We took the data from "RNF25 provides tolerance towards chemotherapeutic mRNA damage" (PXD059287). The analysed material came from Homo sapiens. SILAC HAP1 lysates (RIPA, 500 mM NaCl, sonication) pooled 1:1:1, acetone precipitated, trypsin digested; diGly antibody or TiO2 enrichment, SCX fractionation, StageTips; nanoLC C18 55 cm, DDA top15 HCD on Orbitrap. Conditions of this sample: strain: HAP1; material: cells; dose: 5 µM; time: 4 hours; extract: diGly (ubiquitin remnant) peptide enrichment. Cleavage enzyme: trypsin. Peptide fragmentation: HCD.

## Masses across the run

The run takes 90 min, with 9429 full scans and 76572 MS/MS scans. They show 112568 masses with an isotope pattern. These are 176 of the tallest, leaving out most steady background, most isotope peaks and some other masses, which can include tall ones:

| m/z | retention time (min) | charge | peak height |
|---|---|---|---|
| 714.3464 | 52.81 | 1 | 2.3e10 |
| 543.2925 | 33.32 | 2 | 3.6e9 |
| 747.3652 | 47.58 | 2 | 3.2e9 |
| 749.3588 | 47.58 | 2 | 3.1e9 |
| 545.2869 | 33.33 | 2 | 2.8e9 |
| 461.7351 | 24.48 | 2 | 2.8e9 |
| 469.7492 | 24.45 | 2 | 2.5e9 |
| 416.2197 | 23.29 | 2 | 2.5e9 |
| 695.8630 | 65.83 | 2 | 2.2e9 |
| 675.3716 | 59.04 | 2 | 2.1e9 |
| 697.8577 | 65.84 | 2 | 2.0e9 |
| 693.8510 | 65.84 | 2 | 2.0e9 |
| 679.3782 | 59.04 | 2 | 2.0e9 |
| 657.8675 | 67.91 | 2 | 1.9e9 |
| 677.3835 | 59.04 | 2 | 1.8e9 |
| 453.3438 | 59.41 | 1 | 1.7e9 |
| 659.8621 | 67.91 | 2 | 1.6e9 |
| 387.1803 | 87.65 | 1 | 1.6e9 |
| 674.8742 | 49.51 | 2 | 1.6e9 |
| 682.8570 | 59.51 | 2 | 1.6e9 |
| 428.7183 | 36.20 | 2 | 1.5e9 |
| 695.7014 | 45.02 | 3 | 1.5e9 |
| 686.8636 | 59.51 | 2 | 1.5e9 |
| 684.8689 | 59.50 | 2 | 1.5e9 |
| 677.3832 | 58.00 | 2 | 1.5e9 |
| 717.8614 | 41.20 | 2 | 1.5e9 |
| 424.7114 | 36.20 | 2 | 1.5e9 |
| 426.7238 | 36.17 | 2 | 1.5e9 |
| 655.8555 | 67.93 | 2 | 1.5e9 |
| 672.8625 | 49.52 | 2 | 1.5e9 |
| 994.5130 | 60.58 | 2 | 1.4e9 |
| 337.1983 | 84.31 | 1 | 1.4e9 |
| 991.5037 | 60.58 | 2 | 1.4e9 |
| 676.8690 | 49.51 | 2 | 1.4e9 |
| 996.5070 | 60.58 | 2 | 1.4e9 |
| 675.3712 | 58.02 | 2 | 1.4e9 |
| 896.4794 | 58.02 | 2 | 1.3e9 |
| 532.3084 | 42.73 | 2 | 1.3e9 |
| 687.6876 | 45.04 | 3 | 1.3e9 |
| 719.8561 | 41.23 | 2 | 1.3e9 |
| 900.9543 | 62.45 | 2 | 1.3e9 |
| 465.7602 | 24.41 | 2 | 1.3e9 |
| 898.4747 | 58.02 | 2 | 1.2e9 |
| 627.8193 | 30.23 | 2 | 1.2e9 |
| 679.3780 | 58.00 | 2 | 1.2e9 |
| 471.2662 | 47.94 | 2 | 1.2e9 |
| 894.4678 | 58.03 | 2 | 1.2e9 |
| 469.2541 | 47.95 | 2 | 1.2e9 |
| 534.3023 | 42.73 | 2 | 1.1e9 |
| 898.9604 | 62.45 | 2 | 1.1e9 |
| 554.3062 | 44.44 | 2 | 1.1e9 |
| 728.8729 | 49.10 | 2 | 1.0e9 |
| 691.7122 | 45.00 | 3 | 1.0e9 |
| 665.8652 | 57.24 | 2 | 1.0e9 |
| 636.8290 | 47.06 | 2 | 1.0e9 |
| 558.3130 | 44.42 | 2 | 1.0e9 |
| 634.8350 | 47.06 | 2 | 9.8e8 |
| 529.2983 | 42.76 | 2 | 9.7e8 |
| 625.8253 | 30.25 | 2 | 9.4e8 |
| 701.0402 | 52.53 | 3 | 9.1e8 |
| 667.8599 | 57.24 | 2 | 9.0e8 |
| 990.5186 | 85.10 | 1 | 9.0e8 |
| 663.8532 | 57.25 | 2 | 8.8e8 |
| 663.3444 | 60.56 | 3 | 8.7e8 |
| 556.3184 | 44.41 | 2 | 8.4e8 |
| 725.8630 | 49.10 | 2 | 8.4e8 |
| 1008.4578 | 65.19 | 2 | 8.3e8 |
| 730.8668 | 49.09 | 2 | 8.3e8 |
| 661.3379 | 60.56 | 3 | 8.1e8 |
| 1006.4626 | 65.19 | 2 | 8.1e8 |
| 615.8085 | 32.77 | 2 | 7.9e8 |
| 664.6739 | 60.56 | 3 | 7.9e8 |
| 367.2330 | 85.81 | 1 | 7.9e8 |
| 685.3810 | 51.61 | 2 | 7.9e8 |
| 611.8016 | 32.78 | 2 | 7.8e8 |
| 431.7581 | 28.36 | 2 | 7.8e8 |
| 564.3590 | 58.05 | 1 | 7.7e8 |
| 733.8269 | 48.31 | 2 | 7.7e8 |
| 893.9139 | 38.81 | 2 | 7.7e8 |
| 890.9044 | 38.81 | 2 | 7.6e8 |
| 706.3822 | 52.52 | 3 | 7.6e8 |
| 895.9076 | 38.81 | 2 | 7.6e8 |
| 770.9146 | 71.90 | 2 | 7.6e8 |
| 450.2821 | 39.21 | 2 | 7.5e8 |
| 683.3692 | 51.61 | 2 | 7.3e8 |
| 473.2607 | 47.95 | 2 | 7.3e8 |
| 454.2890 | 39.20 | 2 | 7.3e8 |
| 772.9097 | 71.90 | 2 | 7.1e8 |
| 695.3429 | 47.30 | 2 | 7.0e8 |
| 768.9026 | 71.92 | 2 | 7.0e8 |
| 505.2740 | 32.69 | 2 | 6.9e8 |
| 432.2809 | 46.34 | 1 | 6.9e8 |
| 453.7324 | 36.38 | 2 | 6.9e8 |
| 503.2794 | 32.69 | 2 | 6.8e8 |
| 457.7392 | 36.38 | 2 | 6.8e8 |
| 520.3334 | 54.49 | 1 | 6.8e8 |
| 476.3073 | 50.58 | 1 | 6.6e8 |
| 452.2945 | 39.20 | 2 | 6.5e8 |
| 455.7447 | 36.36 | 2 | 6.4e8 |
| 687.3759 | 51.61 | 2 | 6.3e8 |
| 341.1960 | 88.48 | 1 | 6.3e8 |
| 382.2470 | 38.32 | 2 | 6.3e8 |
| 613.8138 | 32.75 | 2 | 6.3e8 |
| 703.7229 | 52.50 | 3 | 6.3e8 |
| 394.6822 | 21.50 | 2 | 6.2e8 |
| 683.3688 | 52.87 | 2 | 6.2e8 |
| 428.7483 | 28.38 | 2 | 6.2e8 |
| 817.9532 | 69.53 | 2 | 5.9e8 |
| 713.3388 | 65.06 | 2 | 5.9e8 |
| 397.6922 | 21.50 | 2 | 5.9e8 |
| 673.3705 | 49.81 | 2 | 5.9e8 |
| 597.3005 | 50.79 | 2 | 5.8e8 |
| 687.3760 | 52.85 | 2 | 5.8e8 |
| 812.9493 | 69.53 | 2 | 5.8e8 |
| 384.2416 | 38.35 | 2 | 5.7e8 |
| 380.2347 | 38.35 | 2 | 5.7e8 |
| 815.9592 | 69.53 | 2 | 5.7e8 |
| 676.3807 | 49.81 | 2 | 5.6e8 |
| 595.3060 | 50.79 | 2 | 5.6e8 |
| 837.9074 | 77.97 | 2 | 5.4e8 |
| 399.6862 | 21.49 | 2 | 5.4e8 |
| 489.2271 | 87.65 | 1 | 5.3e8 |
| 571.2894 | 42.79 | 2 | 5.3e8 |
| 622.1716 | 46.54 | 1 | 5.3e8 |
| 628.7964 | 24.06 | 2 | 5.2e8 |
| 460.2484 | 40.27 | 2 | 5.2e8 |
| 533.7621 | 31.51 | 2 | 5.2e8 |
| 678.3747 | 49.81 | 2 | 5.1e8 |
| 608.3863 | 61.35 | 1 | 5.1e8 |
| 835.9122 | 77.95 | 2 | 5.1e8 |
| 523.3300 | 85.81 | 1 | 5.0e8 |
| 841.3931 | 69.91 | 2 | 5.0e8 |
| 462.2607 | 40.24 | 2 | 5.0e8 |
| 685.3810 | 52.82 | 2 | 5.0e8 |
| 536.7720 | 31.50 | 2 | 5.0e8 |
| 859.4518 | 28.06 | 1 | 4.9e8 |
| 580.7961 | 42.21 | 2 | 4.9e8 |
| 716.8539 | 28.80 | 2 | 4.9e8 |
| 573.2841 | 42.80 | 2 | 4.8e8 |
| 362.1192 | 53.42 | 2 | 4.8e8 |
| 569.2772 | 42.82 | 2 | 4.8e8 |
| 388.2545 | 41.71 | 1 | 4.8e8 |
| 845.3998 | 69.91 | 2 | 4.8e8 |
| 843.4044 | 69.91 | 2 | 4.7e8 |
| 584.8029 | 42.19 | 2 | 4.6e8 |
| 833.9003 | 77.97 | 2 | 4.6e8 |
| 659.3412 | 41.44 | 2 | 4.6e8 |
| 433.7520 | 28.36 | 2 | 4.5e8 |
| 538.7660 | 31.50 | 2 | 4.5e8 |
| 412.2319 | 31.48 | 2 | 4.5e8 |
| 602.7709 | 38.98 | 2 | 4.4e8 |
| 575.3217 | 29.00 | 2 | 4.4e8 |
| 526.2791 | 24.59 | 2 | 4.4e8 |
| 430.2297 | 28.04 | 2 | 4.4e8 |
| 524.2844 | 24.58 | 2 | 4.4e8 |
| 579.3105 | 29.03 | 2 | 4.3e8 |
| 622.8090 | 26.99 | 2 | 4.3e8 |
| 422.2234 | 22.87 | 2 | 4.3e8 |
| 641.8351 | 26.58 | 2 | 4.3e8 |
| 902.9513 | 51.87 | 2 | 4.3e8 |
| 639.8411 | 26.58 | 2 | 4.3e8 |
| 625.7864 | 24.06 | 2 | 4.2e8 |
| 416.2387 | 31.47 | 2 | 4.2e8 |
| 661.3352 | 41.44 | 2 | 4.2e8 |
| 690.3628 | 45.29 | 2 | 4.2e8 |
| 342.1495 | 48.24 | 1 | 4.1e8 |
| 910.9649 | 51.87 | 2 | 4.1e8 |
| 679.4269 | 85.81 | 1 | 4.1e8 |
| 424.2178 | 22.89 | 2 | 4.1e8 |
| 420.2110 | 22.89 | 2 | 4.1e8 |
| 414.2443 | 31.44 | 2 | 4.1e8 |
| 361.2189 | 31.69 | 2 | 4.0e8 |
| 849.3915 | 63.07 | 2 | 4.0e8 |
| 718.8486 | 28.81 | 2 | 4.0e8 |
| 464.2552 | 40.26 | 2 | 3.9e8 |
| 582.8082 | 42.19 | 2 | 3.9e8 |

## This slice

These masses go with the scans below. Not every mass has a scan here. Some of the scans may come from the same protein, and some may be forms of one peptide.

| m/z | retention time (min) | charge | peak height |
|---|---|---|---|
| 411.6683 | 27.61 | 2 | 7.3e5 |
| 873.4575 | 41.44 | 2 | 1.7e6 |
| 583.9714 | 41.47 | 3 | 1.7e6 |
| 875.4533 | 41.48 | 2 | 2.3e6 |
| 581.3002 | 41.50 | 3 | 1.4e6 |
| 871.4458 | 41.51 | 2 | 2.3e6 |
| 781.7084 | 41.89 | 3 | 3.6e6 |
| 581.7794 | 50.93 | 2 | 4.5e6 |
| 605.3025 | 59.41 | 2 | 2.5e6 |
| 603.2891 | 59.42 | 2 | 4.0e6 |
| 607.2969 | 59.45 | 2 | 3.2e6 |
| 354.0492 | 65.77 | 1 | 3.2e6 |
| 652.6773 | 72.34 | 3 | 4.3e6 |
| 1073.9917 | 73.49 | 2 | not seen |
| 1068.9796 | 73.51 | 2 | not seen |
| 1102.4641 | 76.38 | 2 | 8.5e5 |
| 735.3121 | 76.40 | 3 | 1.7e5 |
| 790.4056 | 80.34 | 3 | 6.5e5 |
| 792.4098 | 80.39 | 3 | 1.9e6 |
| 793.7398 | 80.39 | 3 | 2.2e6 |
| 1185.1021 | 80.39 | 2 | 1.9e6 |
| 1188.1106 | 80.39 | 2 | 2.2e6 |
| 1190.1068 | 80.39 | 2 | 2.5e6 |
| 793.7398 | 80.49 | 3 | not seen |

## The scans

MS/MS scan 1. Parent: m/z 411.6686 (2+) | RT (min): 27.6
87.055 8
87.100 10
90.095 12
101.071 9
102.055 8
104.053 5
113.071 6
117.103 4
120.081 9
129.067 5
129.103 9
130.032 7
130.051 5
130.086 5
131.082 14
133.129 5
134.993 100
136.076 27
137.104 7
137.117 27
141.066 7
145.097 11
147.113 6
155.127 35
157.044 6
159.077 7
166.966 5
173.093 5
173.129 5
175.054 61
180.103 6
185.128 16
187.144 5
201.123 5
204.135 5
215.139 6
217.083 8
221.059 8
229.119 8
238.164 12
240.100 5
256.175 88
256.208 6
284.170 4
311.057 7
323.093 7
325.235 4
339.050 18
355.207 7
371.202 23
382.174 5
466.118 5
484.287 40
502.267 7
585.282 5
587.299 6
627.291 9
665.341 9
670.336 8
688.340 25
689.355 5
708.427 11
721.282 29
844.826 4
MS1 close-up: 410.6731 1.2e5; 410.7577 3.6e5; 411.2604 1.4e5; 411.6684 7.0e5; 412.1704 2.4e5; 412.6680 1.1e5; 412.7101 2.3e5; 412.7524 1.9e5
Proposed peptide: ESSSC[+125.0477]GK
Confidence: 30%
Protein: mRNA cap guanine-N(7) methyltransferase (RNMT, O43148), if the peptide is right
Fragment assignments: [(147.113, "y1"), (204.135, "y2"), (217.083, "b2"), (129.103, "y1-H2O"), (130.086, "y1-NH3"), (102.055, "a1")]

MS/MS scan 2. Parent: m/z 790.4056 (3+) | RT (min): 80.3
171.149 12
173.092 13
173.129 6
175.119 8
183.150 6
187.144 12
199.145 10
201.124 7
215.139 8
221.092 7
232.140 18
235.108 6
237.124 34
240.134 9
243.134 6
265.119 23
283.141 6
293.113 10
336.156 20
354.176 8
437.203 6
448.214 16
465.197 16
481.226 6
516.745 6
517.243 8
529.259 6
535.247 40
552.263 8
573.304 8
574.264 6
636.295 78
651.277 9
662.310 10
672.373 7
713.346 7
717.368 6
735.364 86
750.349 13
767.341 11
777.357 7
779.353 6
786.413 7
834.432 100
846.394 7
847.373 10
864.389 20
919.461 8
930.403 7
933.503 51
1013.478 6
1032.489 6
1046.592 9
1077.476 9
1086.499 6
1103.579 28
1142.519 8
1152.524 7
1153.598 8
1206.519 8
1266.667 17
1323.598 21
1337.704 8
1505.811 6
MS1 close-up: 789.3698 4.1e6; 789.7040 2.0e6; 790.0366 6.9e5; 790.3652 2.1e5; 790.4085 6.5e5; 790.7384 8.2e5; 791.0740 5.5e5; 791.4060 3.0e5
Proposed peptide: TAYEWVNPAAYGLVVVTSSEGR
Confidence: 90%
Protein: E3 ubiquitin-protein ligase HECTD1 (HECTD1, Q9ULT8)
Fragment assignments: [(175.119, "y1"), (232.140, "y2"), (448.214, "y4"), (535.247, "y5"), (636.295, "y6"), (735.364, "y7"), (834.432, "y8"), (933.503, "y9"), (1046.592, "y10"), (1266.667, "y12"), (1337.704, "y13"), (1505.811, "y15"), (173.092, "b2"), (336.156, "b3"), (465.197, "b4"), (651.277, "b5"), (750.349, "b6"), (864.389, "b7"), (1032.489, "b9"), (1323.598, "b12"), (517.243, "y5-H2O"), (847.373, "b7-NH3"), (1086.499, "b10-NH3"), (437.203, "a4"), (171.149, "int VV-CO"), (173.129, "int VT-CO"), (199.145, "int VV"), (201.124, "int VT"), (221.092, "int YG"), (235.108, "int AY"), (240.134, "int PAA"), (265.119, "int YE-CO"), (283.141, "int NPA"), (293.113, "int YE"), (354.176, "int NPAA"), (573.304, "int PAAYGL")]

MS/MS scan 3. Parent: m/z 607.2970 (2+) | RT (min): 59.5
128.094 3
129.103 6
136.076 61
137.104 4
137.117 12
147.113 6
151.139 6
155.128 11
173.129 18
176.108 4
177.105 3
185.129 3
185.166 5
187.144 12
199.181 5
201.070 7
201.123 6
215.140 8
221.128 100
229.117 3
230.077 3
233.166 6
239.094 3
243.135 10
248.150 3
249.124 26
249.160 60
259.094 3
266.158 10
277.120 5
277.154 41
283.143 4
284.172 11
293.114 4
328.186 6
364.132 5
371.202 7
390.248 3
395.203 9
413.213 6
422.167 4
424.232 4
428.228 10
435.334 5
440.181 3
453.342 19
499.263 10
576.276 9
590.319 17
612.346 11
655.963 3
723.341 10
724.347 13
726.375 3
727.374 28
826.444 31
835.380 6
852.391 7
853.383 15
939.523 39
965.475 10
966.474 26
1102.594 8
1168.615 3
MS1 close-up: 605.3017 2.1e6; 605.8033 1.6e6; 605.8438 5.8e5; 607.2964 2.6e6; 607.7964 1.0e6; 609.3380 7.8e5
Proposed peptide: TFLEFYEEK[Label:13C(6)15N(2)]
Confidence: 99%
Protein: mRNA cap guanine-N(7) methyltransferase (RNMT, O43148)
Fragment assignments: [(155.128, "y1"), (284.172, "y2"), (413.213, "y3"), (576.276, "y4"), (723.341, "y5"), (852.391, "y6"), (965.475, "y7"), (249.124, "b2"), (137.117, "y1-H2O"), (266.158, "y2-H2O"), (395.203, "y3-H2O"), (221.128, "a2"), (440.181, "int EFY"), (136.076, "imm Y")]

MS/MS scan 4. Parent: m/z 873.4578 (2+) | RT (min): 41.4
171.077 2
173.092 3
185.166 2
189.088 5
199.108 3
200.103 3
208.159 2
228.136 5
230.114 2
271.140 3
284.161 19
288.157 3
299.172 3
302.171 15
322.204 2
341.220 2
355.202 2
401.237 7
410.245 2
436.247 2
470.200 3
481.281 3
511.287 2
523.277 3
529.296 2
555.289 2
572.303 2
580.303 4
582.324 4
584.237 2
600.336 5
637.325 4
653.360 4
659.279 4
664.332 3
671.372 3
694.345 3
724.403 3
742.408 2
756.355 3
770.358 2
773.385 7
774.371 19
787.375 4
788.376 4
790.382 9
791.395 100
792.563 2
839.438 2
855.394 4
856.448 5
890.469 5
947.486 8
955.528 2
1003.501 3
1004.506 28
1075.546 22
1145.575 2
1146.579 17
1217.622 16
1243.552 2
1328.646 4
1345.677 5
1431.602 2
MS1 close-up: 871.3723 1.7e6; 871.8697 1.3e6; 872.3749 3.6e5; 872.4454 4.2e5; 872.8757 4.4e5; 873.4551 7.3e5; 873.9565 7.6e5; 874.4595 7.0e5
Proposed peptide: TSIVQAAAGGVPGGGSNNGK[Label:2H(4)]
Confidence: 99%
Protein: PDZ and LIM domain protein 7 (PDLIM7, Q9NR12)
Fragment assignments: [(208.159, "y2"), (322.204, "y3"), (436.247, "y4"), (523.277, "y5"), (580.303, "y6"), (637.325, "y7"), (694.345, "y8"), (791.395, "y9"), (890.469, "y10"), (947.486, "y11"), (1004.506, "y12"), (1075.546, "y13"), (1146.579, "y14"), (1217.622, "y15"), (1345.677, "y16"), (189.088, "b2"), (302.171, "b3"), (401.237, "b4"), (529.296, "b5"), (600.336, "b6"), (671.372, "b7"), (742.408, "b8"), (856.448, "b10"), (955.528, "b11"), (773.385, "y9-H2O"), (774.371, "y9-NH3"), (1328.646, "y16-NH3"), (664.332, "y16-H2O^2+"), (171.077, "b2-H2O"), (284.161, "b3-H2O"), (511.287, "b5-H2O"), (582.324, "b6-H2O"), (653.360, "b7-H2O"), (724.403, "b8-H2O"), (839.438, "b10-NH3"), (200.103, "int QA"), (228.136, "int VQ"), (271.140, "int QAA"), (299.172, "int VQA"), (341.220, "int IVQ"), (470.200, "int PGGGSN")]

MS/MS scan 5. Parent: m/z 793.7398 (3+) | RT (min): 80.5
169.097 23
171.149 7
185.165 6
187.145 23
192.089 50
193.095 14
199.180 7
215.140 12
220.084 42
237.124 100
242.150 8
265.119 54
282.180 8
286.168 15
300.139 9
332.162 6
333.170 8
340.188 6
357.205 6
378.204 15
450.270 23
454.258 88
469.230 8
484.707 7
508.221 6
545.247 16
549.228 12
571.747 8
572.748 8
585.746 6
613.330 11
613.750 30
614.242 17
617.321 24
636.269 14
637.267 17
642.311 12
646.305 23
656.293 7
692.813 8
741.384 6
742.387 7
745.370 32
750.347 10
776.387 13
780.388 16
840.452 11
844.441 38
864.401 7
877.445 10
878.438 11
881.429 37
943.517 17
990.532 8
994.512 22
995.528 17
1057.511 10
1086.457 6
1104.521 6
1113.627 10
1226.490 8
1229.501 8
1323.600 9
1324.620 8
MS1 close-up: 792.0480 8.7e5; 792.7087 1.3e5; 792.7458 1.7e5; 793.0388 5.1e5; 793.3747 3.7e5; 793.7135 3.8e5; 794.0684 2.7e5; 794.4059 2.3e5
Against scan 2, this peptide measures about 10.00 Da heavier. Shared peaks include scan 2's b6, b7 and b12. Shifted by that mass: that scan's y2 to 242.150, y5 to 545.247, y6 to 646.305, y7 to 745.370, y8 to 844.441.
Proposed peptide: TAYEWVNPAAYGLVVVTSSEGR[Label:13C(6)15N(4)]
Confidence: 90%
Protein: E3 ubiquitin-protein ligase HECTD1 (HECTD1, Q9ULT8)
Fragment assignments: [(242.150, "y2"), (545.247, "y5"), (646.305, "y6"), (745.370, "y7"), (844.441, "y8"), (943.517, "y9"), (1113.627, "y11"), (750.347, "b6"), (864.401, "b7"), (1323.600, "b12")]

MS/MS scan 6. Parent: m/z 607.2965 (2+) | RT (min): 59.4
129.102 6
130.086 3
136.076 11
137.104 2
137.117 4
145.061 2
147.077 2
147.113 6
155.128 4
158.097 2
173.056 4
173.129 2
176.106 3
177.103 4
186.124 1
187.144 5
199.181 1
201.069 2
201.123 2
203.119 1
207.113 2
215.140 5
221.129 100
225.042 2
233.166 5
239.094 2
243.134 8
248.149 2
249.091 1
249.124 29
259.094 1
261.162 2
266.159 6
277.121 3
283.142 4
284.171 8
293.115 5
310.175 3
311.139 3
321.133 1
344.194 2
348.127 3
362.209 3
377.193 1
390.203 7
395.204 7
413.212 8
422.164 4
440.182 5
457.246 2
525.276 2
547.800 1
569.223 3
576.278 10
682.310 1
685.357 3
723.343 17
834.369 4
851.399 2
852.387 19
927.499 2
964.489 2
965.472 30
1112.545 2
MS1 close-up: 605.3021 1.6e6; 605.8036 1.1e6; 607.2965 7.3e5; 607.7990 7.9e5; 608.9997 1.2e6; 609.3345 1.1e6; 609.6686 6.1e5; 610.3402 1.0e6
The same precursor as scan 3 and at about the same time. The peaks in common include scan 3's b2, y1, y2, y3, y4, y5, y6 and y7.
Proposed peptide: TFLEFYEEK[Label:13C(6)15N(2)]
Confidence: 99%
Protein: mRNA cap guanine-N(7) methyltransferase (RNMT, O43148)
Fragment assignments: [(155.128, "y1"), (284.171, "y2"), (413.212, "y3"), (576.278, "y4"), (723.343, "y5"), (852.387, "y6"), (965.472, "y7"), (1112.545, "y8"), (249.124, "b2"), (362.209, "b3"), (137.117, "y1-H2O"), (266.159, "y2-H2O"), (395.204, "y3-H2O"), (834.369, "y6-H2O"), (344.194, "b3-H2O"), (221.129, "a2"), (215.140, "int LE-CO"), (233.166, "int FL-CO"), (243.134, "int LE"), (259.094, "int EE"), (261.162, "int FL"), (277.121, "int EF"), (283.142, "int FY-CO"), (293.115, "int YE"), (311.139, "int FY"), (390.203, "int FLE"), (440.182, "int EFY"), (569.223, "int EFYE"), (136.076, "imm Y")]

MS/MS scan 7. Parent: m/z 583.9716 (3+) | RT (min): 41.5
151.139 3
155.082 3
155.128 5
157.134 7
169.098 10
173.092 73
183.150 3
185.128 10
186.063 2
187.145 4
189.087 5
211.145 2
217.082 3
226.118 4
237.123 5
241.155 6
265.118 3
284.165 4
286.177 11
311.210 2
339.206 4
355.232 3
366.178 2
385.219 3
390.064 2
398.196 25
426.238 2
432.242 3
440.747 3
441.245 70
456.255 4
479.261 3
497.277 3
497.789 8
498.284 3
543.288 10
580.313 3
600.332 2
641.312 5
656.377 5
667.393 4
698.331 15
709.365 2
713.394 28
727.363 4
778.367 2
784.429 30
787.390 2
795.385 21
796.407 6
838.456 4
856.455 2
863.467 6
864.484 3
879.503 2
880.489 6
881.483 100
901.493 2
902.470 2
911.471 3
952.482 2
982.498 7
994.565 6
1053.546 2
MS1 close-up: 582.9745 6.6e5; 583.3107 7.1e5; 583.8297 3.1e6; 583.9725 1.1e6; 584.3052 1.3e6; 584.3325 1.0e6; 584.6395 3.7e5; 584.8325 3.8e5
Against scan 4, the neutral mass is about 3.99 Da heavier. The peaks in common include scan 4's b2, b6 and b10. Shifted by that mass: that scan's y7 to 641.312, y8 to 698.331, y9 to 795.385.
Proposed peptide: TSIVQAAAGGVPGGGSNNGK[Label:13C(6)15N(2)]
Confidence: 90%
Protein: PDZ and LIM domain protein 7 (PDLIM7, Q9NR12)
Fragment assignments: [(155.128, "y1"), (641.312, "y7"), (698.331, "y8"), (795.385, "y9"), (398.196, "y9^2+"), (189.087, "b2"), (600.332, "b6"), (856.455, "b10"), (778.367, "y9-NH3"), (284.165, "b3-H2O")]

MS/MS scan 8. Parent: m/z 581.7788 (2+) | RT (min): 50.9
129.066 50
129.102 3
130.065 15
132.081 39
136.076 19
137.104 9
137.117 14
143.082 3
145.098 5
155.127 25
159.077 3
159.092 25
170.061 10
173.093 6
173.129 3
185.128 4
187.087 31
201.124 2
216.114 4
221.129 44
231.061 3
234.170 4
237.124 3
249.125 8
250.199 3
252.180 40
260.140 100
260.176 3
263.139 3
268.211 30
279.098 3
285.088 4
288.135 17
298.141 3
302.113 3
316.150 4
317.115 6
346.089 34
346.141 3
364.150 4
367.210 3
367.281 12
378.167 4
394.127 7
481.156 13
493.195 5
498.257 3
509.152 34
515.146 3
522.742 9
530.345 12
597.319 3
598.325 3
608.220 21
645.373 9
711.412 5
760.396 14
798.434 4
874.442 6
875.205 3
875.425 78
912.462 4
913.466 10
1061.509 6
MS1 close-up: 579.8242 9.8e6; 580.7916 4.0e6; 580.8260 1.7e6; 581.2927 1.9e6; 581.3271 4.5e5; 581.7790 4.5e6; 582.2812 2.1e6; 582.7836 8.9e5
Proposed peptide: TWDDDYVLK[Label:13C(6)15N(2)]
Confidence: 99%
Protein: E3 ubiquitin-protein ligase HECTD1 (HECTD1, Q9ULT8)
Fragment assignments: [(155.127, "y1"), (268.211, "y2"), (367.281, "y3"), (530.345, "y4"), (645.373, "y5"), (760.396, "y6"), (875.425, "y7"), (1061.509, "y8"), (288.135, "b2"), (137.117, "y1-H2O"), (522.742, "y8-NH3^2+"), (260.140, "a2"), (231.061, "int DD"), (263.139, "int YV"), (279.098, "int DY"), (302.113, "int WD"), (346.089, "int DDD"), (378.167, "int DYV"), (394.127, "int DDY"), (493.195, "int DDYV"), (509.152, "int DDDY"), (136.076, "imm Y"), (159.092, "imm W")]

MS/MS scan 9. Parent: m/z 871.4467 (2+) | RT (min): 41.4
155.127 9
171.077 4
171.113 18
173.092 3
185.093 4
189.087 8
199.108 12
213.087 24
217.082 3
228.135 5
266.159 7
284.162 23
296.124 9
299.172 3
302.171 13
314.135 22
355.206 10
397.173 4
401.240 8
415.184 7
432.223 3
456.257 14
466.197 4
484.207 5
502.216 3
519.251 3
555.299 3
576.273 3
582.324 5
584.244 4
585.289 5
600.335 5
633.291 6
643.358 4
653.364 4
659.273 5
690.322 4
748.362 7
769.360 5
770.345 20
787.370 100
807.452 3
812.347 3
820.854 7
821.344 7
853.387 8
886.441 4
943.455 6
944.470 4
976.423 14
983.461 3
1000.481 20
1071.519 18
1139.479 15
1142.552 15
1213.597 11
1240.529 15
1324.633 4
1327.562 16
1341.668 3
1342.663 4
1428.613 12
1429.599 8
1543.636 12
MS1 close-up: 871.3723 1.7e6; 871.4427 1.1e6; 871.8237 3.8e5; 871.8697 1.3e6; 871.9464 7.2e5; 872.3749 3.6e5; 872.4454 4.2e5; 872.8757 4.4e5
Compared with scan 4, this peptide measures about 4.02 Da lighter. The peaks in common include scan 4's b2, b3, b4 and b6. Moved by the same mass: that scan's y4 to 432.223, y5 to 519.251, y6 to 576.273, y7 to 633.291, y8 to 690.322.
Proposed peptide: TSIVQAAAGGVPGGGSNNGK
Confidence: 99%
Protein: PDZ and LIM domain protein 7 (PDLIM7, Q9NR12)
Fragment assignments: [(432.223, "y4"), (519.251, "y5"), (576.273, "y6"), (633.291, "y7"), (690.322, "y8"), (787.370, "y9"), (886.441, "y10"), (943.455, "y11"), (1000.481, "y12"), (1071.519, "y13"), (1142.552, "y14"), (1213.597, "y15"), (1341.668, "y16"), (189.087, "b2"), (302.171, "b3"), (401.240, "b4"), (600.335, "b6"), (502.216, "y5-NH3"), (769.360, "y9-H2O"), (770.345, "y9-NH3"), (983.461, "y12-NH3"), (1324.633, "y16-NH3"), (171.077, "b2-H2O"), (284.162, "b3-H2O"), (582.324, "b6-H2O"), (653.364, "b7-H2O"), (228.135, "int VQ"), (299.172, "int VQA"), (1342.663, "y16 13C")]

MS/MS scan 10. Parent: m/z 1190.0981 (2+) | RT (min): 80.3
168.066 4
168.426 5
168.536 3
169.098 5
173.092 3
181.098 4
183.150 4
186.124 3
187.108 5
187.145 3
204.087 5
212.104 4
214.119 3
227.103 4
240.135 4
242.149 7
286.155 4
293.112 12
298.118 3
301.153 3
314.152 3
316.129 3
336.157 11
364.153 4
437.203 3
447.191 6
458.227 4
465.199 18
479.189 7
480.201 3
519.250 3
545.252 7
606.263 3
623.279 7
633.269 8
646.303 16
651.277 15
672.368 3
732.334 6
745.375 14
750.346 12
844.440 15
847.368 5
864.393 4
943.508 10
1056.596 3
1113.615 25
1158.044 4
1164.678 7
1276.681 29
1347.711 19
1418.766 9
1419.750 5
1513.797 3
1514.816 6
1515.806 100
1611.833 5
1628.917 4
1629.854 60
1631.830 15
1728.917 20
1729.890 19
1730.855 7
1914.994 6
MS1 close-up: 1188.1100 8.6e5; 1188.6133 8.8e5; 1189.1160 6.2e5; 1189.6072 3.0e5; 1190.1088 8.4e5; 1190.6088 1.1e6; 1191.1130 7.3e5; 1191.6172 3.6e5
Same neutral mass as scan 5, in a different charge state and at about the same time. Recurring here: scan 5's b7, y2, y5, y6, y7, y8, y9 and y11.
Proposed peptide: TAYEWVNPAAYGLVVVTSSEGR[Label:13C(6)15N(4)]
Confidence: 99%
Protein: E3 ubiquitin-protein ligase HECTD1 (HECTD1, Q9ULT8)
Fragment assignments: [(242.149, "y2"), (458.227, "y4"), (545.252, "y5"), (646.303, "y6"), (745.375, "y7"), (844.440, "y8"), (943.508, "y9"), (1056.596, "y10"), (1113.615, "y11"), (1276.681, "y12"), (1347.711, "y13"), (1418.766, "y14"), (1515.806, "y15"), (1629.854, "y16"), (1728.917, "y17"), (1914.994, "y18"), (173.092, "b2"), (336.157, "b3"), (465.199, "b4"), (651.277, "b5"), (750.346, "b6"), (864.393, "b7"), (1611.833, "y16-H2O"), (447.191, "b4-H2O"), (633.269, "b5-H2O"), (732.334, "b6-H2O"), (847.368, "b7-NH3"), (437.203, "a4"), (623.279, "a5"), (169.098, "int PA"), (186.124, "int VN-CO"), (212.104, "int NP"), (214.119, "int VN"), (240.135, "int PAA"), (286.155, "int WV"), (293.112, "int YE"), (298.118, "int EW-H2O"), (316.129, "int EW"), (364.153, "int AYE")]

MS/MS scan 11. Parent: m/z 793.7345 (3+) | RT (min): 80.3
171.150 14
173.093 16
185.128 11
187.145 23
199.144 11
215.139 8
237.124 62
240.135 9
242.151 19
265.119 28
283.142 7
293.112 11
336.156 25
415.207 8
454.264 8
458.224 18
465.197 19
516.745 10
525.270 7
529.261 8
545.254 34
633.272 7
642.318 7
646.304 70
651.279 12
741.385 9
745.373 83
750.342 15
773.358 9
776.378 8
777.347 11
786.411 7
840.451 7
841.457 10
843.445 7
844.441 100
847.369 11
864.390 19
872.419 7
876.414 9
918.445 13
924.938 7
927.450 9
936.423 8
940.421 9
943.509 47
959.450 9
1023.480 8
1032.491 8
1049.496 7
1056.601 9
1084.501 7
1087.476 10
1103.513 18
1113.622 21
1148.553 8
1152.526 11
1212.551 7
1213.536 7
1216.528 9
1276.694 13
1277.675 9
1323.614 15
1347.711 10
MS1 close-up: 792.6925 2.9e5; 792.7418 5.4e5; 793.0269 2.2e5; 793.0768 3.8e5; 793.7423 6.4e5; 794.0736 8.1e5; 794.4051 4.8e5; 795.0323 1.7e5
Same neutral mass as scan 10, at another charge and at about the same time. The peaks in common include scan 10's y6, y7, y8, y9, y10, y11, y12 and y13.
Proposed peptide: TAYEWVNPAAYGLVVVTSSEGR[Label:13C(6)15N(4)]
Confidence: 99%
Protein: E3 ubiquitin-protein ligase HECTD1 (HECTD1, Q9ULT8)
Fragment assignments: [(185.128, "y1"), (242.151, "y2"), (458.224, "y4"), (545.254, "y5"), (646.304, "y6"), (745.373, "y7"), (844.441, "y8"), (943.509, "y9"), (1056.601, "y10"), (1113.622, "y11"), (1276.694, "y12"), (1347.711, "y13"), (173.093, "b2"), (336.156, "b3"), (465.197, "b4"), (651.279, "b5"), (750.342, "b6"), (864.390, "b7"), (1032.491, "b9"), (1103.513, "b10"), (1323.614, "b12"), (633.272, "b5-H2O"), (847.369, "b7-NH3"), (171.150, "int VV-CO"), (199.144, "int VV"), (240.135, "int PAA"), (265.119, "int YE-CO"), (283.142, "int NPA"), (293.112, "int YE")]

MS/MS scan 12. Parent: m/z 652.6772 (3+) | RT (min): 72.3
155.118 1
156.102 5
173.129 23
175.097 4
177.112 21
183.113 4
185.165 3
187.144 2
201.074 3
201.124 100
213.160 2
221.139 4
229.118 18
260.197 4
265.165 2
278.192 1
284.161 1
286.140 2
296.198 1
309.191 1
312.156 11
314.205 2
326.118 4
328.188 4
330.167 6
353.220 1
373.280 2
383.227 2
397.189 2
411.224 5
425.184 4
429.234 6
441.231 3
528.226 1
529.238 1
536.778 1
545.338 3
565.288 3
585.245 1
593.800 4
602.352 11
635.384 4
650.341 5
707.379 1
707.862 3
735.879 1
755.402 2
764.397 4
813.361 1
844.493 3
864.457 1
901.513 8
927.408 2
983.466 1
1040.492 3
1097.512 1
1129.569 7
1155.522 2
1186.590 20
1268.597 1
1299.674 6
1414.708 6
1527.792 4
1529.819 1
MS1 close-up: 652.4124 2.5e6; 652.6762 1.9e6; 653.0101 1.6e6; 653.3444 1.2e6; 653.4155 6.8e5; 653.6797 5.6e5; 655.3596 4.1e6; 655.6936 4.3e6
Proposed peptide: DITVLDLGC[+125.0477]GK[+114.0429]GGDLLK
Confidence: 90%
Protein: mRNA cap guanine-N(7) methyltransferase (RNMT, O43148)
Fragment assignments: [(260.197, "y2"), (373.280, "y3"), (187.144, "y3^2+"), (602.352, "y6"), (844.493, "y7"), (901.513, "y8"), (1129.569, "y9"), (565.288, "y9^2+"), (1186.590, "y10"), (593.800, "y10^2+"), (1299.674, "y11"), (650.341, "y11^2+"), (1414.708, "y12"), (707.862, "y12^2+"), (1527.792, "y13"), (764.397, "y13^2+"), (864.457, "y15^2+"), (229.118, "b2"), (330.167, "b3"), (429.234, "b4"), (312.156, "b3-H2O"), (411.224, "b4-H2O"), (201.124, "a2"), (185.165, "int VL-CO"), (213.160, "int VL"), (286.140, "int DLG"), (328.188, "int VLD"), (528.226, "int C[+125.0477]GK[+114.0429]"), (585.245, "int GC[+125.0477]GK[+114.0429]")]

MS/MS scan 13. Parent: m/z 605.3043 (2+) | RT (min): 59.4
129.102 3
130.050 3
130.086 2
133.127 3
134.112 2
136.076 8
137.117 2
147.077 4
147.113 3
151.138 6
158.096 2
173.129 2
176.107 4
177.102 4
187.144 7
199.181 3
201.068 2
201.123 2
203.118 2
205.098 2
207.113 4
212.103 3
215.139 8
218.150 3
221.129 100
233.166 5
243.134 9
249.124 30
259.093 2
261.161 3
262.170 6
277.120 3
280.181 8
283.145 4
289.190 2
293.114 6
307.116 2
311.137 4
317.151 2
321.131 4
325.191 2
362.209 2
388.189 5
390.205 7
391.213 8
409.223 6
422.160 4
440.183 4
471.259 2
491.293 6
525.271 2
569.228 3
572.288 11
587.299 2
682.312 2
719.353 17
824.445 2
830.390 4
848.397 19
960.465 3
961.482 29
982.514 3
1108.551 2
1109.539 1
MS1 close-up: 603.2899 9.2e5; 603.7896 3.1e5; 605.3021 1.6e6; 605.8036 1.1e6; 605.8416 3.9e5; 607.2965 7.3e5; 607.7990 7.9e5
Relative to scan 6, this peptide measures about 3.98 Da lighter. Recurring here: that scan's b2 and b3. Shifted by that mass: that scan's y1 to 151.138, y2 to 280.181, y3 to 409.223, y4 to 572.288, y5 to 719.353.
Proposed peptide: TFLEFYEEK[Label:2H(4)]
Confidence: 99%
Protein: mRNA cap guanine-N(7) methyltransferase (RNMT, O43148)
Fragment assignments: [(151.138, "y1"), (280.181, "y2"), (409.223, "y3"), (572.288, "y4"), (719.353, "y5"), (848.397, "y6"), (961.482, "y7"), (1108.551, "y8"), (249.124, "b2"), (362.209, "b3"), (133.127, "y1-H2O"), (134.112, "y1-NH3"), (262.170, "y2-H2O"), (391.213, "y3-H2O"), (830.390, "y6-H2O"), (221.129, "a2"), (215.139, "int LE-CO"), (233.166, "int FL-CO"), (243.134, "int LE"), (259.093, "int EE"), (261.161, "int FL"), (277.120, "int EF"), (283.145, "int FY-CO"), (293.114, "int YE"), (311.137, "int FY"), (390.205, "int FLE"), (440.183, "int EFY"), (569.228, "int EFYE"), (136.076, "imm Y")]

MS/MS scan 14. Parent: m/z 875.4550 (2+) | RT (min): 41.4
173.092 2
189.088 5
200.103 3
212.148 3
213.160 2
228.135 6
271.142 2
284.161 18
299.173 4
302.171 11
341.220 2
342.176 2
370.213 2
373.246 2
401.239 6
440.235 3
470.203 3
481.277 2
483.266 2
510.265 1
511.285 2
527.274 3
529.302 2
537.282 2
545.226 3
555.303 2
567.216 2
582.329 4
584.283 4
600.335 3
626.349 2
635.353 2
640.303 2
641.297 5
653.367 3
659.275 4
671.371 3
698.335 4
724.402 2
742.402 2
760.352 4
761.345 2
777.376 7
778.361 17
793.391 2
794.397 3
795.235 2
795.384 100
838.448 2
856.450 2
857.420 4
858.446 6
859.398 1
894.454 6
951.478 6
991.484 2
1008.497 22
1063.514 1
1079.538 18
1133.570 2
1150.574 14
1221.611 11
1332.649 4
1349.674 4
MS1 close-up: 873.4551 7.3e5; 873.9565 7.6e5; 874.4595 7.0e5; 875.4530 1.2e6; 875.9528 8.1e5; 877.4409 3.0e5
The same neutral mass as scan 7, in a different charge state and at about the same time. Shared peaks include scan 7's b2, b6, b10, y8 and y9.
Proposed peptide: TSIVQAAAGGVPGGGSNNGK[Label:13C(6)15N(2)]
Confidence: 99%
Protein: PDZ and LIM domain protein 7 (PDLIM7, Q9NR12)
Fragment assignments: [(212.148, "y2"), (440.235, "y4"), (527.274, "y5"), (584.283, "y6"), (698.335, "y8"), (795.384, "y9"), (894.454, "y10"), (951.478, "y11"), (1008.497, "y12"), (1079.538, "y13"), (1150.574, "y14"), (1221.611, "y15"), (1349.674, "y16"), (189.088, "b2"), (302.171, "b3"), (401.239, "b4"), (529.302, "b5"), (600.335, "b6"), (671.371, "b7"), (742.402, "b8"), (856.450, "b10"), (777.376, "y9-H2O"), (778.361, "y9-NH3"), (991.484, "y12-NH3"), (1332.649, "y16-NH3"), (284.161, "b3-H2O"), (511.285, "b5-H2O"), (582.329, "b6-H2O"), (653.367, "b7-H2O"), (724.402, "b8-H2O"), (838.448, "b10-H2O"), (373.246, "a4"), (200.103, "int QA"), (213.160, "int IV"), (228.135, "int VQ"), (271.142, "int QAA"), (299.173, "int VQA"), (341.220, "int IVQ"), (342.176, "int QAAA"), (470.203, "int PGGGSN")]

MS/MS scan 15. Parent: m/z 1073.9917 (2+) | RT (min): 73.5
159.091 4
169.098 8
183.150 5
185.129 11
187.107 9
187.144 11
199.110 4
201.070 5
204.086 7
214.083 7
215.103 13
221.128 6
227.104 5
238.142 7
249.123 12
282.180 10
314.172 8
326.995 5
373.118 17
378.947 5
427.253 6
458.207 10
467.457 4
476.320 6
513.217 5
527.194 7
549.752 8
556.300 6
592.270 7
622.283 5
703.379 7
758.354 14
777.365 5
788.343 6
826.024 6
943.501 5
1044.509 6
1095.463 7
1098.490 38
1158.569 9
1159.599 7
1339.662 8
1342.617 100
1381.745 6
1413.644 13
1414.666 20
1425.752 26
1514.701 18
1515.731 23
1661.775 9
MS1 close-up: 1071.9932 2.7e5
Proposed peptide: SC[+125.0477]GLFTAPFPQDSDELER[+10.0083]
Confidence: 90%
Protein: E3 ubiquitin-protein ligase HECTD1 (HECTD1, Q9ULT8)
Fragment assignments: [(185.129, "y1"), (314.172, "y2"), (427.253, "y3"), (556.300, "y4"), (758.354, "y6"), (1098.490, "y9"), (549.752, "y9^2+"), (1342.617, "y11"), (1413.644, "y12"), (1514.701, "y13"), (1661.775, "y14"), (373.118, "b3"), (169.098, "int AP"), (221.128, "int FT-CO"), (249.123, "int FT")]

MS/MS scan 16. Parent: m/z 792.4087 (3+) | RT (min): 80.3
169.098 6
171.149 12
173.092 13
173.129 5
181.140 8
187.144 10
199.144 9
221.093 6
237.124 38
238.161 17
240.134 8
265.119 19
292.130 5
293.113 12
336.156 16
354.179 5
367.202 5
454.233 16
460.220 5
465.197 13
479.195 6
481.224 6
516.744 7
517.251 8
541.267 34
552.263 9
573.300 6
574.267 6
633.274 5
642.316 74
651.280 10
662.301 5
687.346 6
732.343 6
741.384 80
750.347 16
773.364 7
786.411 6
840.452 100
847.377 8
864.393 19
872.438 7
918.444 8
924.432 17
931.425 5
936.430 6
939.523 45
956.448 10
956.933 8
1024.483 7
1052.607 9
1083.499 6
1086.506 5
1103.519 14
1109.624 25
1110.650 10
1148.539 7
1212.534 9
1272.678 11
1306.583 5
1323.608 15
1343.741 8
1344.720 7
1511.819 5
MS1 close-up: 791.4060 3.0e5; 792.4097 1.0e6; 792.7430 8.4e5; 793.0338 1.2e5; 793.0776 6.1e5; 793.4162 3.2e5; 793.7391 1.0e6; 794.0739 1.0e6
Against scan 2, the neutral mass is about 6.01 Da heavier. Shared peaks include that scan's b2, b3, b4, b5, b6, b7 and b12. Moved by the same mass: scan 2's y4 to 454.233, y5 to 541.267, y6 to 642.316, y7 to 741.384, y8 to 840.452.
Proposed peptide: TAYEWVNPAAYGLVVVTSSEGR[Label:13C(6)]
Confidence: 99%
Protein: E3 ubiquitin-protein ligase HECTD1 (HECTD1, Q9ULT8)
Fragment assignments: [(181.140, "y1"), (238.161, "y2"), (367.202, "y3"), (454.233, "y4"), (541.267, "y5"), (642.316, "y6"), (741.384, "y7"), (840.452, "y8"), (939.523, "y9"), (1052.607, "y10"), (1109.624, "y11"), (1272.678, "y12"), (1343.741, "y13"), (1511.819, "y15"), (173.092, "b2"), (336.156, "b3"), (465.197, "b4"), (651.280, "b5"), (750.347, "b6"), (864.393, "b7"), (1103.519, "b10"), (1323.608, "b12"), (633.274, "b5-H2O"), (732.343, "b6-H2O"), (1306.583, "b12-NH3"), (169.098, "int PA"), (171.149, "int VV-CO"), (199.144, "int VV"), (221.093, "int YG"), (240.134, "int PAA"), (265.119, "int YE-CO"), (292.130, "int AYG"), (293.113, "int YE"), (354.179, "int NPAA"), (460.220, "int PAAYG"), (479.195, "int YEW"), (573.300, "int PAAYGL")]

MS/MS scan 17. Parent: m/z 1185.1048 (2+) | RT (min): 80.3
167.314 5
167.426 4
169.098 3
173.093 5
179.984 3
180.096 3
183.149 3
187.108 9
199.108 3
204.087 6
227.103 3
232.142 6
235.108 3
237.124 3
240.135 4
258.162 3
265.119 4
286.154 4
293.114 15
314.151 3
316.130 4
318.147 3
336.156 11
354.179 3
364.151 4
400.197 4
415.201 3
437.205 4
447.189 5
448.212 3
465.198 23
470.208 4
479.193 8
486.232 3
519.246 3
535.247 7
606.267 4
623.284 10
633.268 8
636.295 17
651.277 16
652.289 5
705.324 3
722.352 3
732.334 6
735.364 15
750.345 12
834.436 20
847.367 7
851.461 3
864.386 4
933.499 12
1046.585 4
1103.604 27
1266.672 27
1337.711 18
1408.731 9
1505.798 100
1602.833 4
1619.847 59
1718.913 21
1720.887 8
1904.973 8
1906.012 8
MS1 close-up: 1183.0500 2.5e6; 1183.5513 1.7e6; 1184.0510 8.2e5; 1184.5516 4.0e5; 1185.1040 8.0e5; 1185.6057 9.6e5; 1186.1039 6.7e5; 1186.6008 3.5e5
The same neutral mass as scan 2, in a different charge state and at about the same time. Recurring here: scan 2's y6, y7, y8, y9, y10, y12, y13 and y15.
Proposed peptide: TAYEWVNPAAYGLVVVTSSEGR
Confidence: 90%
Protein: E3 ubiquitin-protein ligase HECTD1 (HECTD1, Q9ULT8)
Fragment assignments: [(232.142, "y2"), (448.212, "y4"), (535.247, "y5"), (636.295, "y6"), (735.364, "y7"), (834.436, "y8"), (933.499, "y9"), (1046.585, "y10"), (1103.604, "y11"), (1266.672, "y12"), (1337.711, "y13"), (1408.731, "y14"), (1505.798, "y15"), (1619.847, "y16"), (1718.913, "y17"), (1904.973, "y18"), (173.093, "b2"), (336.156, "b3"), (465.198, "b4"), (651.277, "b5"), (750.345, "b6"), (864.386, "b7"), (1602.833, "y16-NH3"), (318.147, "b3-H2O"), (447.189, "b4-H2O"), (633.268, "b5-H2O"), (732.334, "b6-H2O"), (847.367, "b7-NH3"), (437.205, "a4"), (623.284, "a5"), (722.352, "a6"), (169.098, "int PA"), (235.108, "int AY"), (240.135, "int PAA"), (258.162, "int WV-CO"), (265.119, "int YE-CO"), (286.154, "int WV"), (293.114, "int YE"), (316.130, "int EW"), (354.179, "int NPAA"), (364.151, "int AYE"), (400.197, "int WVN"), (415.201, "int EWV"), (479.193, "int YEW")]

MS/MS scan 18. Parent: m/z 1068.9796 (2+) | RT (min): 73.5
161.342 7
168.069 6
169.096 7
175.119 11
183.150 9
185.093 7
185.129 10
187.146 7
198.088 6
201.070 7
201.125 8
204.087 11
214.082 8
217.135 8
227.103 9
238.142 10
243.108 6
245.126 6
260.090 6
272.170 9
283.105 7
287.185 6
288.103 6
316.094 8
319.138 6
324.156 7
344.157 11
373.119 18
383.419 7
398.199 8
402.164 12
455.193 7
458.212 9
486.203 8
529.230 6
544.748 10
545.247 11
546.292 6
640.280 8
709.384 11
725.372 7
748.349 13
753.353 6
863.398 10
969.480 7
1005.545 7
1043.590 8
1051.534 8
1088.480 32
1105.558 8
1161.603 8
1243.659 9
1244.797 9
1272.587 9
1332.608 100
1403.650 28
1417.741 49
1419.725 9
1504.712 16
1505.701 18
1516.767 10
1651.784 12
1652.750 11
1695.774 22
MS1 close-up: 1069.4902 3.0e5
Compared with scan 15, this peptide measures about 10.02 Da lighter. Recurring here: scan 15's b3. Shifted by that mass, divided by the ion's charge: scan 15's y9 to 1088.480, y9^2+ to 544.748, y11 to 1332.608, y12 to 1403.650.
Proposed peptide: SC[+125.0477]GLFTAPFPQDSDELER
Confidence: 90%
Protein: E3 ubiquitin-protein ligase HECTD1 (HECTD1, Q9ULT8)
Fragment assignments: [(175.119, "y1"), (546.292, "y4"), (748.349, "y6"), (1088.480, "y9"), (544.748, "y9^2+"), (1332.608, "y11"), (1403.650, "y12"), (316.094, "b2"), (373.119, "b3"), (486.203, "b4"), (288.103, "a2"), (458.212, "a4"), (545.247, "y9^2+ 13C")]

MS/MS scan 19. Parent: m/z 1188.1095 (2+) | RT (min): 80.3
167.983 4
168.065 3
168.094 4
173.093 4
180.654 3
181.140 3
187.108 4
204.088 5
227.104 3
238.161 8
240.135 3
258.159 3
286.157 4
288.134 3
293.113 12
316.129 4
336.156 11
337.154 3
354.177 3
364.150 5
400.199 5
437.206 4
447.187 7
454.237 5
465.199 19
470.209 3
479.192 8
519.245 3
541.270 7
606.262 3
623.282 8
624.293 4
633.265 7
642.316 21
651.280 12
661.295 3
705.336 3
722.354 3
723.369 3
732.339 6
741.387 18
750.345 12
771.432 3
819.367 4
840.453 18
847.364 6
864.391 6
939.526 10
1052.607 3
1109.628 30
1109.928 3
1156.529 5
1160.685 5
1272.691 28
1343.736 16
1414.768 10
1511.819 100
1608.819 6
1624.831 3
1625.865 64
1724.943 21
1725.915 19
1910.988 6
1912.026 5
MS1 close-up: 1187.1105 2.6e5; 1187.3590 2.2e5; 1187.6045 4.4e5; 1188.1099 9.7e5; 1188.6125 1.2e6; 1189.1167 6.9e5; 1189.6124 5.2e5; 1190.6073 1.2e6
The same neutral mass as scan 16, in a different charge state and at about the same time. Shared peaks include that scan's y7, y8, y9, y10, y11, y12, y13 and y15.
Proposed peptide: TAYEWVNPAAYGLVVVTSSEGR[Label:13C(6)]
Confidence: 99%
Protein: E3 ubiquitin-protein ligase HECTD1 (HECTD1, Q9ULT8)
Fragment assignments: [(181.140, "y1"), (238.161, "y2"), (454.237, "y4"), (541.270, "y5"), (642.316, "y6"), (741.387, "y7"), (840.453, "y8"), (939.526, "y9"), (1052.607, "y10"), (1109.628, "y11"), (1272.691, "y12"), (1343.736, "y13"), (1414.768, "y14"), (1511.819, "y15"), (1625.865, "y16"), (1724.943, "y17"), (173.093, "b2"), (336.156, "b3"), (465.199, "b4"), (651.280, "b5"), (750.345, "b6"), (864.391, "b7"), (437.206, "y4-NH3"), (723.369, "y7-H2O"), (447.187, "b4-H2O"), (633.265, "b5-H2O"), (732.339, "b6-H2O"), (847.364, "b7-NH3"), (623.282, "a5"), (722.354, "a6"), (240.135, "int PAA"), (258.159, "int WV-CO"), (286.157, "int WV"), (288.134, "int EW-CO"), (293.113, "int YE"), (316.129, "int EW"), (354.177, "int NPAA"), (364.150, "int AYE"), (400.199, "int WVN"), (479.192, "int YEW")]

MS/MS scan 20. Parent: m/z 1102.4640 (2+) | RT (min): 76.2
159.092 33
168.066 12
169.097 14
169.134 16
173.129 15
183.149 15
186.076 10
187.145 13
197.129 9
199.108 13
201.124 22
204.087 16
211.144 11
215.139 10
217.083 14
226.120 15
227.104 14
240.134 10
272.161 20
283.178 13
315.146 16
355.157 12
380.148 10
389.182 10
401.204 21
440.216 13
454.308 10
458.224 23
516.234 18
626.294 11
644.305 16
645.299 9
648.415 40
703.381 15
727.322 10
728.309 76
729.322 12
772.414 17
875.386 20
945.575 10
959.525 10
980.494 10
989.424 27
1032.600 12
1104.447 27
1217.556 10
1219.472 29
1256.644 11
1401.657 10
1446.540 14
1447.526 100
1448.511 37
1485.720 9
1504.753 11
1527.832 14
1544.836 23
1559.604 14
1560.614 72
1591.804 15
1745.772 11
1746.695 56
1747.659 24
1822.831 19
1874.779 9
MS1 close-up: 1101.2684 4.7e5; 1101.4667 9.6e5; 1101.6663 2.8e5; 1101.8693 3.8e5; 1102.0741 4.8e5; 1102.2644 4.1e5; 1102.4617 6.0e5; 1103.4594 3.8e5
Proposed peptide: TDLGAWLC[+125.0477]DDNFPDDESR[+10.0083]
Confidence: 90%
Protein: E3 ubiquitin-protein ligase HECTD1 (HECTD1, Q9ULT8)
Fragment assignments: [(272.161, "y2"), (401.204, "y3"), (516.234, "y4"), (728.309, "y6"), (875.386, "y7"), (989.424, "y8"), (1104.447, "y9"), (1219.472, "y10"), (1447.526, "y11"), (1560.614, "y12"), (1746.695, "y13"), (1874.779, "y15"), (217.083, "b2"), (458.224, "b5"), (644.305, "b6"), (440.216, "b5-H2O"), (626.294, "b6-H2O"), (315.146, "int GAW"), (159.092, "imm W")]

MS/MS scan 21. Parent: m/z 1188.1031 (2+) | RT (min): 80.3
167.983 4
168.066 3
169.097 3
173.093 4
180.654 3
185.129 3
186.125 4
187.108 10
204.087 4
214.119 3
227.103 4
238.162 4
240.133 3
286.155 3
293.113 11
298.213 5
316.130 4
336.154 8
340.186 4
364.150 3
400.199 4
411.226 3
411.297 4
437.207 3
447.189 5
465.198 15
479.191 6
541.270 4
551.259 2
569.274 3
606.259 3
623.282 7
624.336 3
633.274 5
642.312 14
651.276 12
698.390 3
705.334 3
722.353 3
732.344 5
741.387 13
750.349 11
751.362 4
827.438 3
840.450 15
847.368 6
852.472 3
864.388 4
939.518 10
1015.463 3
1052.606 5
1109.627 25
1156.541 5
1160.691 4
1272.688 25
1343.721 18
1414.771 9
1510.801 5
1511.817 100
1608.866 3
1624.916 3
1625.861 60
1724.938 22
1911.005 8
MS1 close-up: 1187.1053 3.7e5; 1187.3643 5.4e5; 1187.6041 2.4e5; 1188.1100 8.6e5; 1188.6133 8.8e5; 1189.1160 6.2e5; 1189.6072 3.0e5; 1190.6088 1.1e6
The same neutral mass as scan 16, in a different charge state and at about the same time. The peaks in common include that scan's y7, y8, y9, y10, y11, y12, y13 and y15.
Proposed peptide: TAYEWVNPAAYGLVVVTSSEGR[Label:13C(6)]
Confidence: 99%
Protein: E3 ubiquitin-protein ligase HECTD1 (HECTD1, Q9ULT8)
Fragment assignments: [(238.162, "y2"), (541.270, "y5"), (642.312, "y6"), (741.387, "y7"), (840.450, "y8"), (939.518, "y9"), (1052.606, "y10"), (1109.627, "y11"), (1272.688, "y12"), (1343.721, "y13"), (1414.771, "y14"), (1511.817, "y15"), (1625.861, "y16"), (1724.938, "y17"), (1911.005, "y18"), (173.093, "b2"), (336.154, "b3"), (465.198, "b4"), (651.276, "b5"), (750.349, "b6"), (864.388, "b7"), (437.207, "y4-NH3"), (447.189, "b4-H2O"), (633.274, "b5-H2O"), (732.344, "b6-H2O"), (847.368, "b7-NH3"), (1015.463, "b9-NH3"), (623.282, "a5"), (722.353, "a6"), (169.097, "int PA"), (186.125, "int VN-CO"), (214.119, "int VN"), (240.133, "int PAA"), (286.155, "int WV"), (293.113, "int YE"), (298.213, "int VVV"), (316.130, "int EW"), (364.150, "int AYE"), (400.199, "int WVN"), (411.297, "int LVVV"), (479.191, "int YEW")]

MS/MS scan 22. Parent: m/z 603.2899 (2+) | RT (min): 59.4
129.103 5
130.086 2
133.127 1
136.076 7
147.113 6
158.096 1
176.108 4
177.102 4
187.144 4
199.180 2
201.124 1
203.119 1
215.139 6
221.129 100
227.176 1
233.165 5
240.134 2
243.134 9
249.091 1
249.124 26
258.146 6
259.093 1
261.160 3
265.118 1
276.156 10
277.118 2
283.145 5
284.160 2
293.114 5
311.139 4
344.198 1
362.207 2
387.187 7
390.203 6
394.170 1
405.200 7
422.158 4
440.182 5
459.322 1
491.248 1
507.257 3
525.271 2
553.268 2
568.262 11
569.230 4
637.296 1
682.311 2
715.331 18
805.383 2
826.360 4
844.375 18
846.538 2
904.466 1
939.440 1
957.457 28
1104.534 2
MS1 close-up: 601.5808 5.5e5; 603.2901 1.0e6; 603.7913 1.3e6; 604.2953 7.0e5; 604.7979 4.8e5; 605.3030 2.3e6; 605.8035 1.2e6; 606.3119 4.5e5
Compared with scan 13, the neutral mass is about 4.03 Da lighter. Recurring here: scan 13's b2 and b3. Moved by the same mass: that scan's y1 to 147.113, y2 to 276.156, y3 to 405.200, y4 to 568.262, y5 to 715.331.
Proposed peptide: TFLEFYEEK
Confidence: 99%
Protein: mRNA cap guanine-N(7) methyltransferase (RNMT, O43148)
Fragment assignments: [(147.113, "y1"), (276.156, "y2"), (405.200, "y3"), (568.262, "y4"), (715.331, "y5"), (844.375, "y6"), (957.457, "y7"), (1104.534, "y8"), (249.124, "b2"), (362.207, "b3"), (491.248, "b4"), (129.103, "y1-H2O"), (130.086, "y1-NH3"), (258.146, "y2-H2O"), (387.187, "y3-H2O"), (826.360, "y6-H2O"), (939.440, "y7-H2O"), (344.198, "b3-H2O"), (221.129, "a2"), (215.139, "int LE-CO"), (233.165, "int FL-CO"), (243.134, "int LE"), (259.093, "int EE"), (261.160, "int FL"), (265.118, "int YE-CO"), (277.118, "int EF"), (283.145, "int FY-CO"), (293.114, "int YE"), (311.139, "int FY"), (390.203, "int FLE"), (422.158, "int YEE"), (440.182, "int EFY"), (553.268, "int LEFY"), (136.076, "imm Y")]

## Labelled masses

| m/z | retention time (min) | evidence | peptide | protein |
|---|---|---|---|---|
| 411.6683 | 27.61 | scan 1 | ESSSC[+125.0477]GK (only a guess) | RNMT, if the peptide is right |
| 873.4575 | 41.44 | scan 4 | TSIVQAAAGGVPGGGSNNGK[Label:2H(4)] | PDLIM7 |
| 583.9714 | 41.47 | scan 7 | TSIVQAAAGGVPGGGSNNGK[Label:13C(6)15N(2)] | PDLIM7 |
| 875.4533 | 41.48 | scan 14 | TSIVQAAAGGVPGGGSNNGK[Label:13C(6)15N(2)] | PDLIM7 |
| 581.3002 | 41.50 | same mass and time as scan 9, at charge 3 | TSIVQAAAGGVPGGGSNNGK | PDLIM7 |
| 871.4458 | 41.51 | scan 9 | TSIVQAAAGGVPGGGSNNGK | PDLIM7 |
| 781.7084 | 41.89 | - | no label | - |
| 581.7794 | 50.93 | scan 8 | TWDDDYVLK[Label:13C(6)15N(2)] | HECTD1 |
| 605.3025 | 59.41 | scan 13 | TFLEFYEEK[Label:2H(4)] | RNMT |
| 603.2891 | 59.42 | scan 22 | TFLEFYEEK | RNMT |
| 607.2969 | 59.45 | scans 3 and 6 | TFLEFYEEK[Label:13C(6)15N(2)] | RNMT |
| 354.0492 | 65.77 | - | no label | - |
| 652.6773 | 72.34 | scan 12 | DITVLDLGC[+125.0477]GK[+114.0429]GGDLLK | RNMT |
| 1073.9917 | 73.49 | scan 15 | SC[+125.0477]GLFTAPFPQDSDELER[+10.0083] | HECTD1 |
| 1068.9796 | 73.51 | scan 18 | SC[+125.0477]GLFTAPFPQDSDELER | HECTD1 |
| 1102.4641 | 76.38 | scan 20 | TDLGAWLC[+125.0477]DDNFPDDESR[+10.0083] | HECTD1 |
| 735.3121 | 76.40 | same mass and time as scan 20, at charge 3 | TDLGAWLC[+125.0477]DDNFPDDESR[+10.0083] | HECTD1 |
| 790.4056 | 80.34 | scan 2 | TAYEWVNPAAYGLVVVTSSEGR | HECTD1 |
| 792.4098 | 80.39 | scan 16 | TAYEWVNPAAYGLVVVTSSEGR[Label:13C(6)] | HECTD1 |
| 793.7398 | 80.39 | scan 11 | TAYEWVNPAAYGLVVVTSSEGR[Label:13C(6)15N(4)] | HECTD1 |
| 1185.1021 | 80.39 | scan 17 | TAYEWVNPAAYGLVVVTSSEGR | HECTD1 |
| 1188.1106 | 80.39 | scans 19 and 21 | TAYEWVNPAAYGLVVVTSSEGR[Label:13C(6)] | HECTD1 |
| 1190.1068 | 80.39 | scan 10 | TAYEWVNPAAYGLVVVTSSEGR[Label:13C(6)15N(4)] | HECTD1 |
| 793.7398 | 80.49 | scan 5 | TAYEWVNPAAYGLVVVTSSEGR[Label:13C(6)15N(4)] | HECTD1 |

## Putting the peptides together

- Scans 2, 5, 8, 10, 11, 15, 16, 17, 18, 19, 20 and 21: 4 peptides of E3 ubiquitin-protein ligase HECTD1 (HECTD1, Q9ULT8). These scans cover residues 1086-1107, 1760-1768, 2188-2205 and 2223-2240 of its 2610 residues.
- Scans 3, 6, 12, 13 and 22: 2 peptides of mRNA cap guanine-N(7) methyltransferase (RNMT, O43148). These scans cover residues 198-214 and 394-402 of its 476 residues. Scan 1 may belong here too.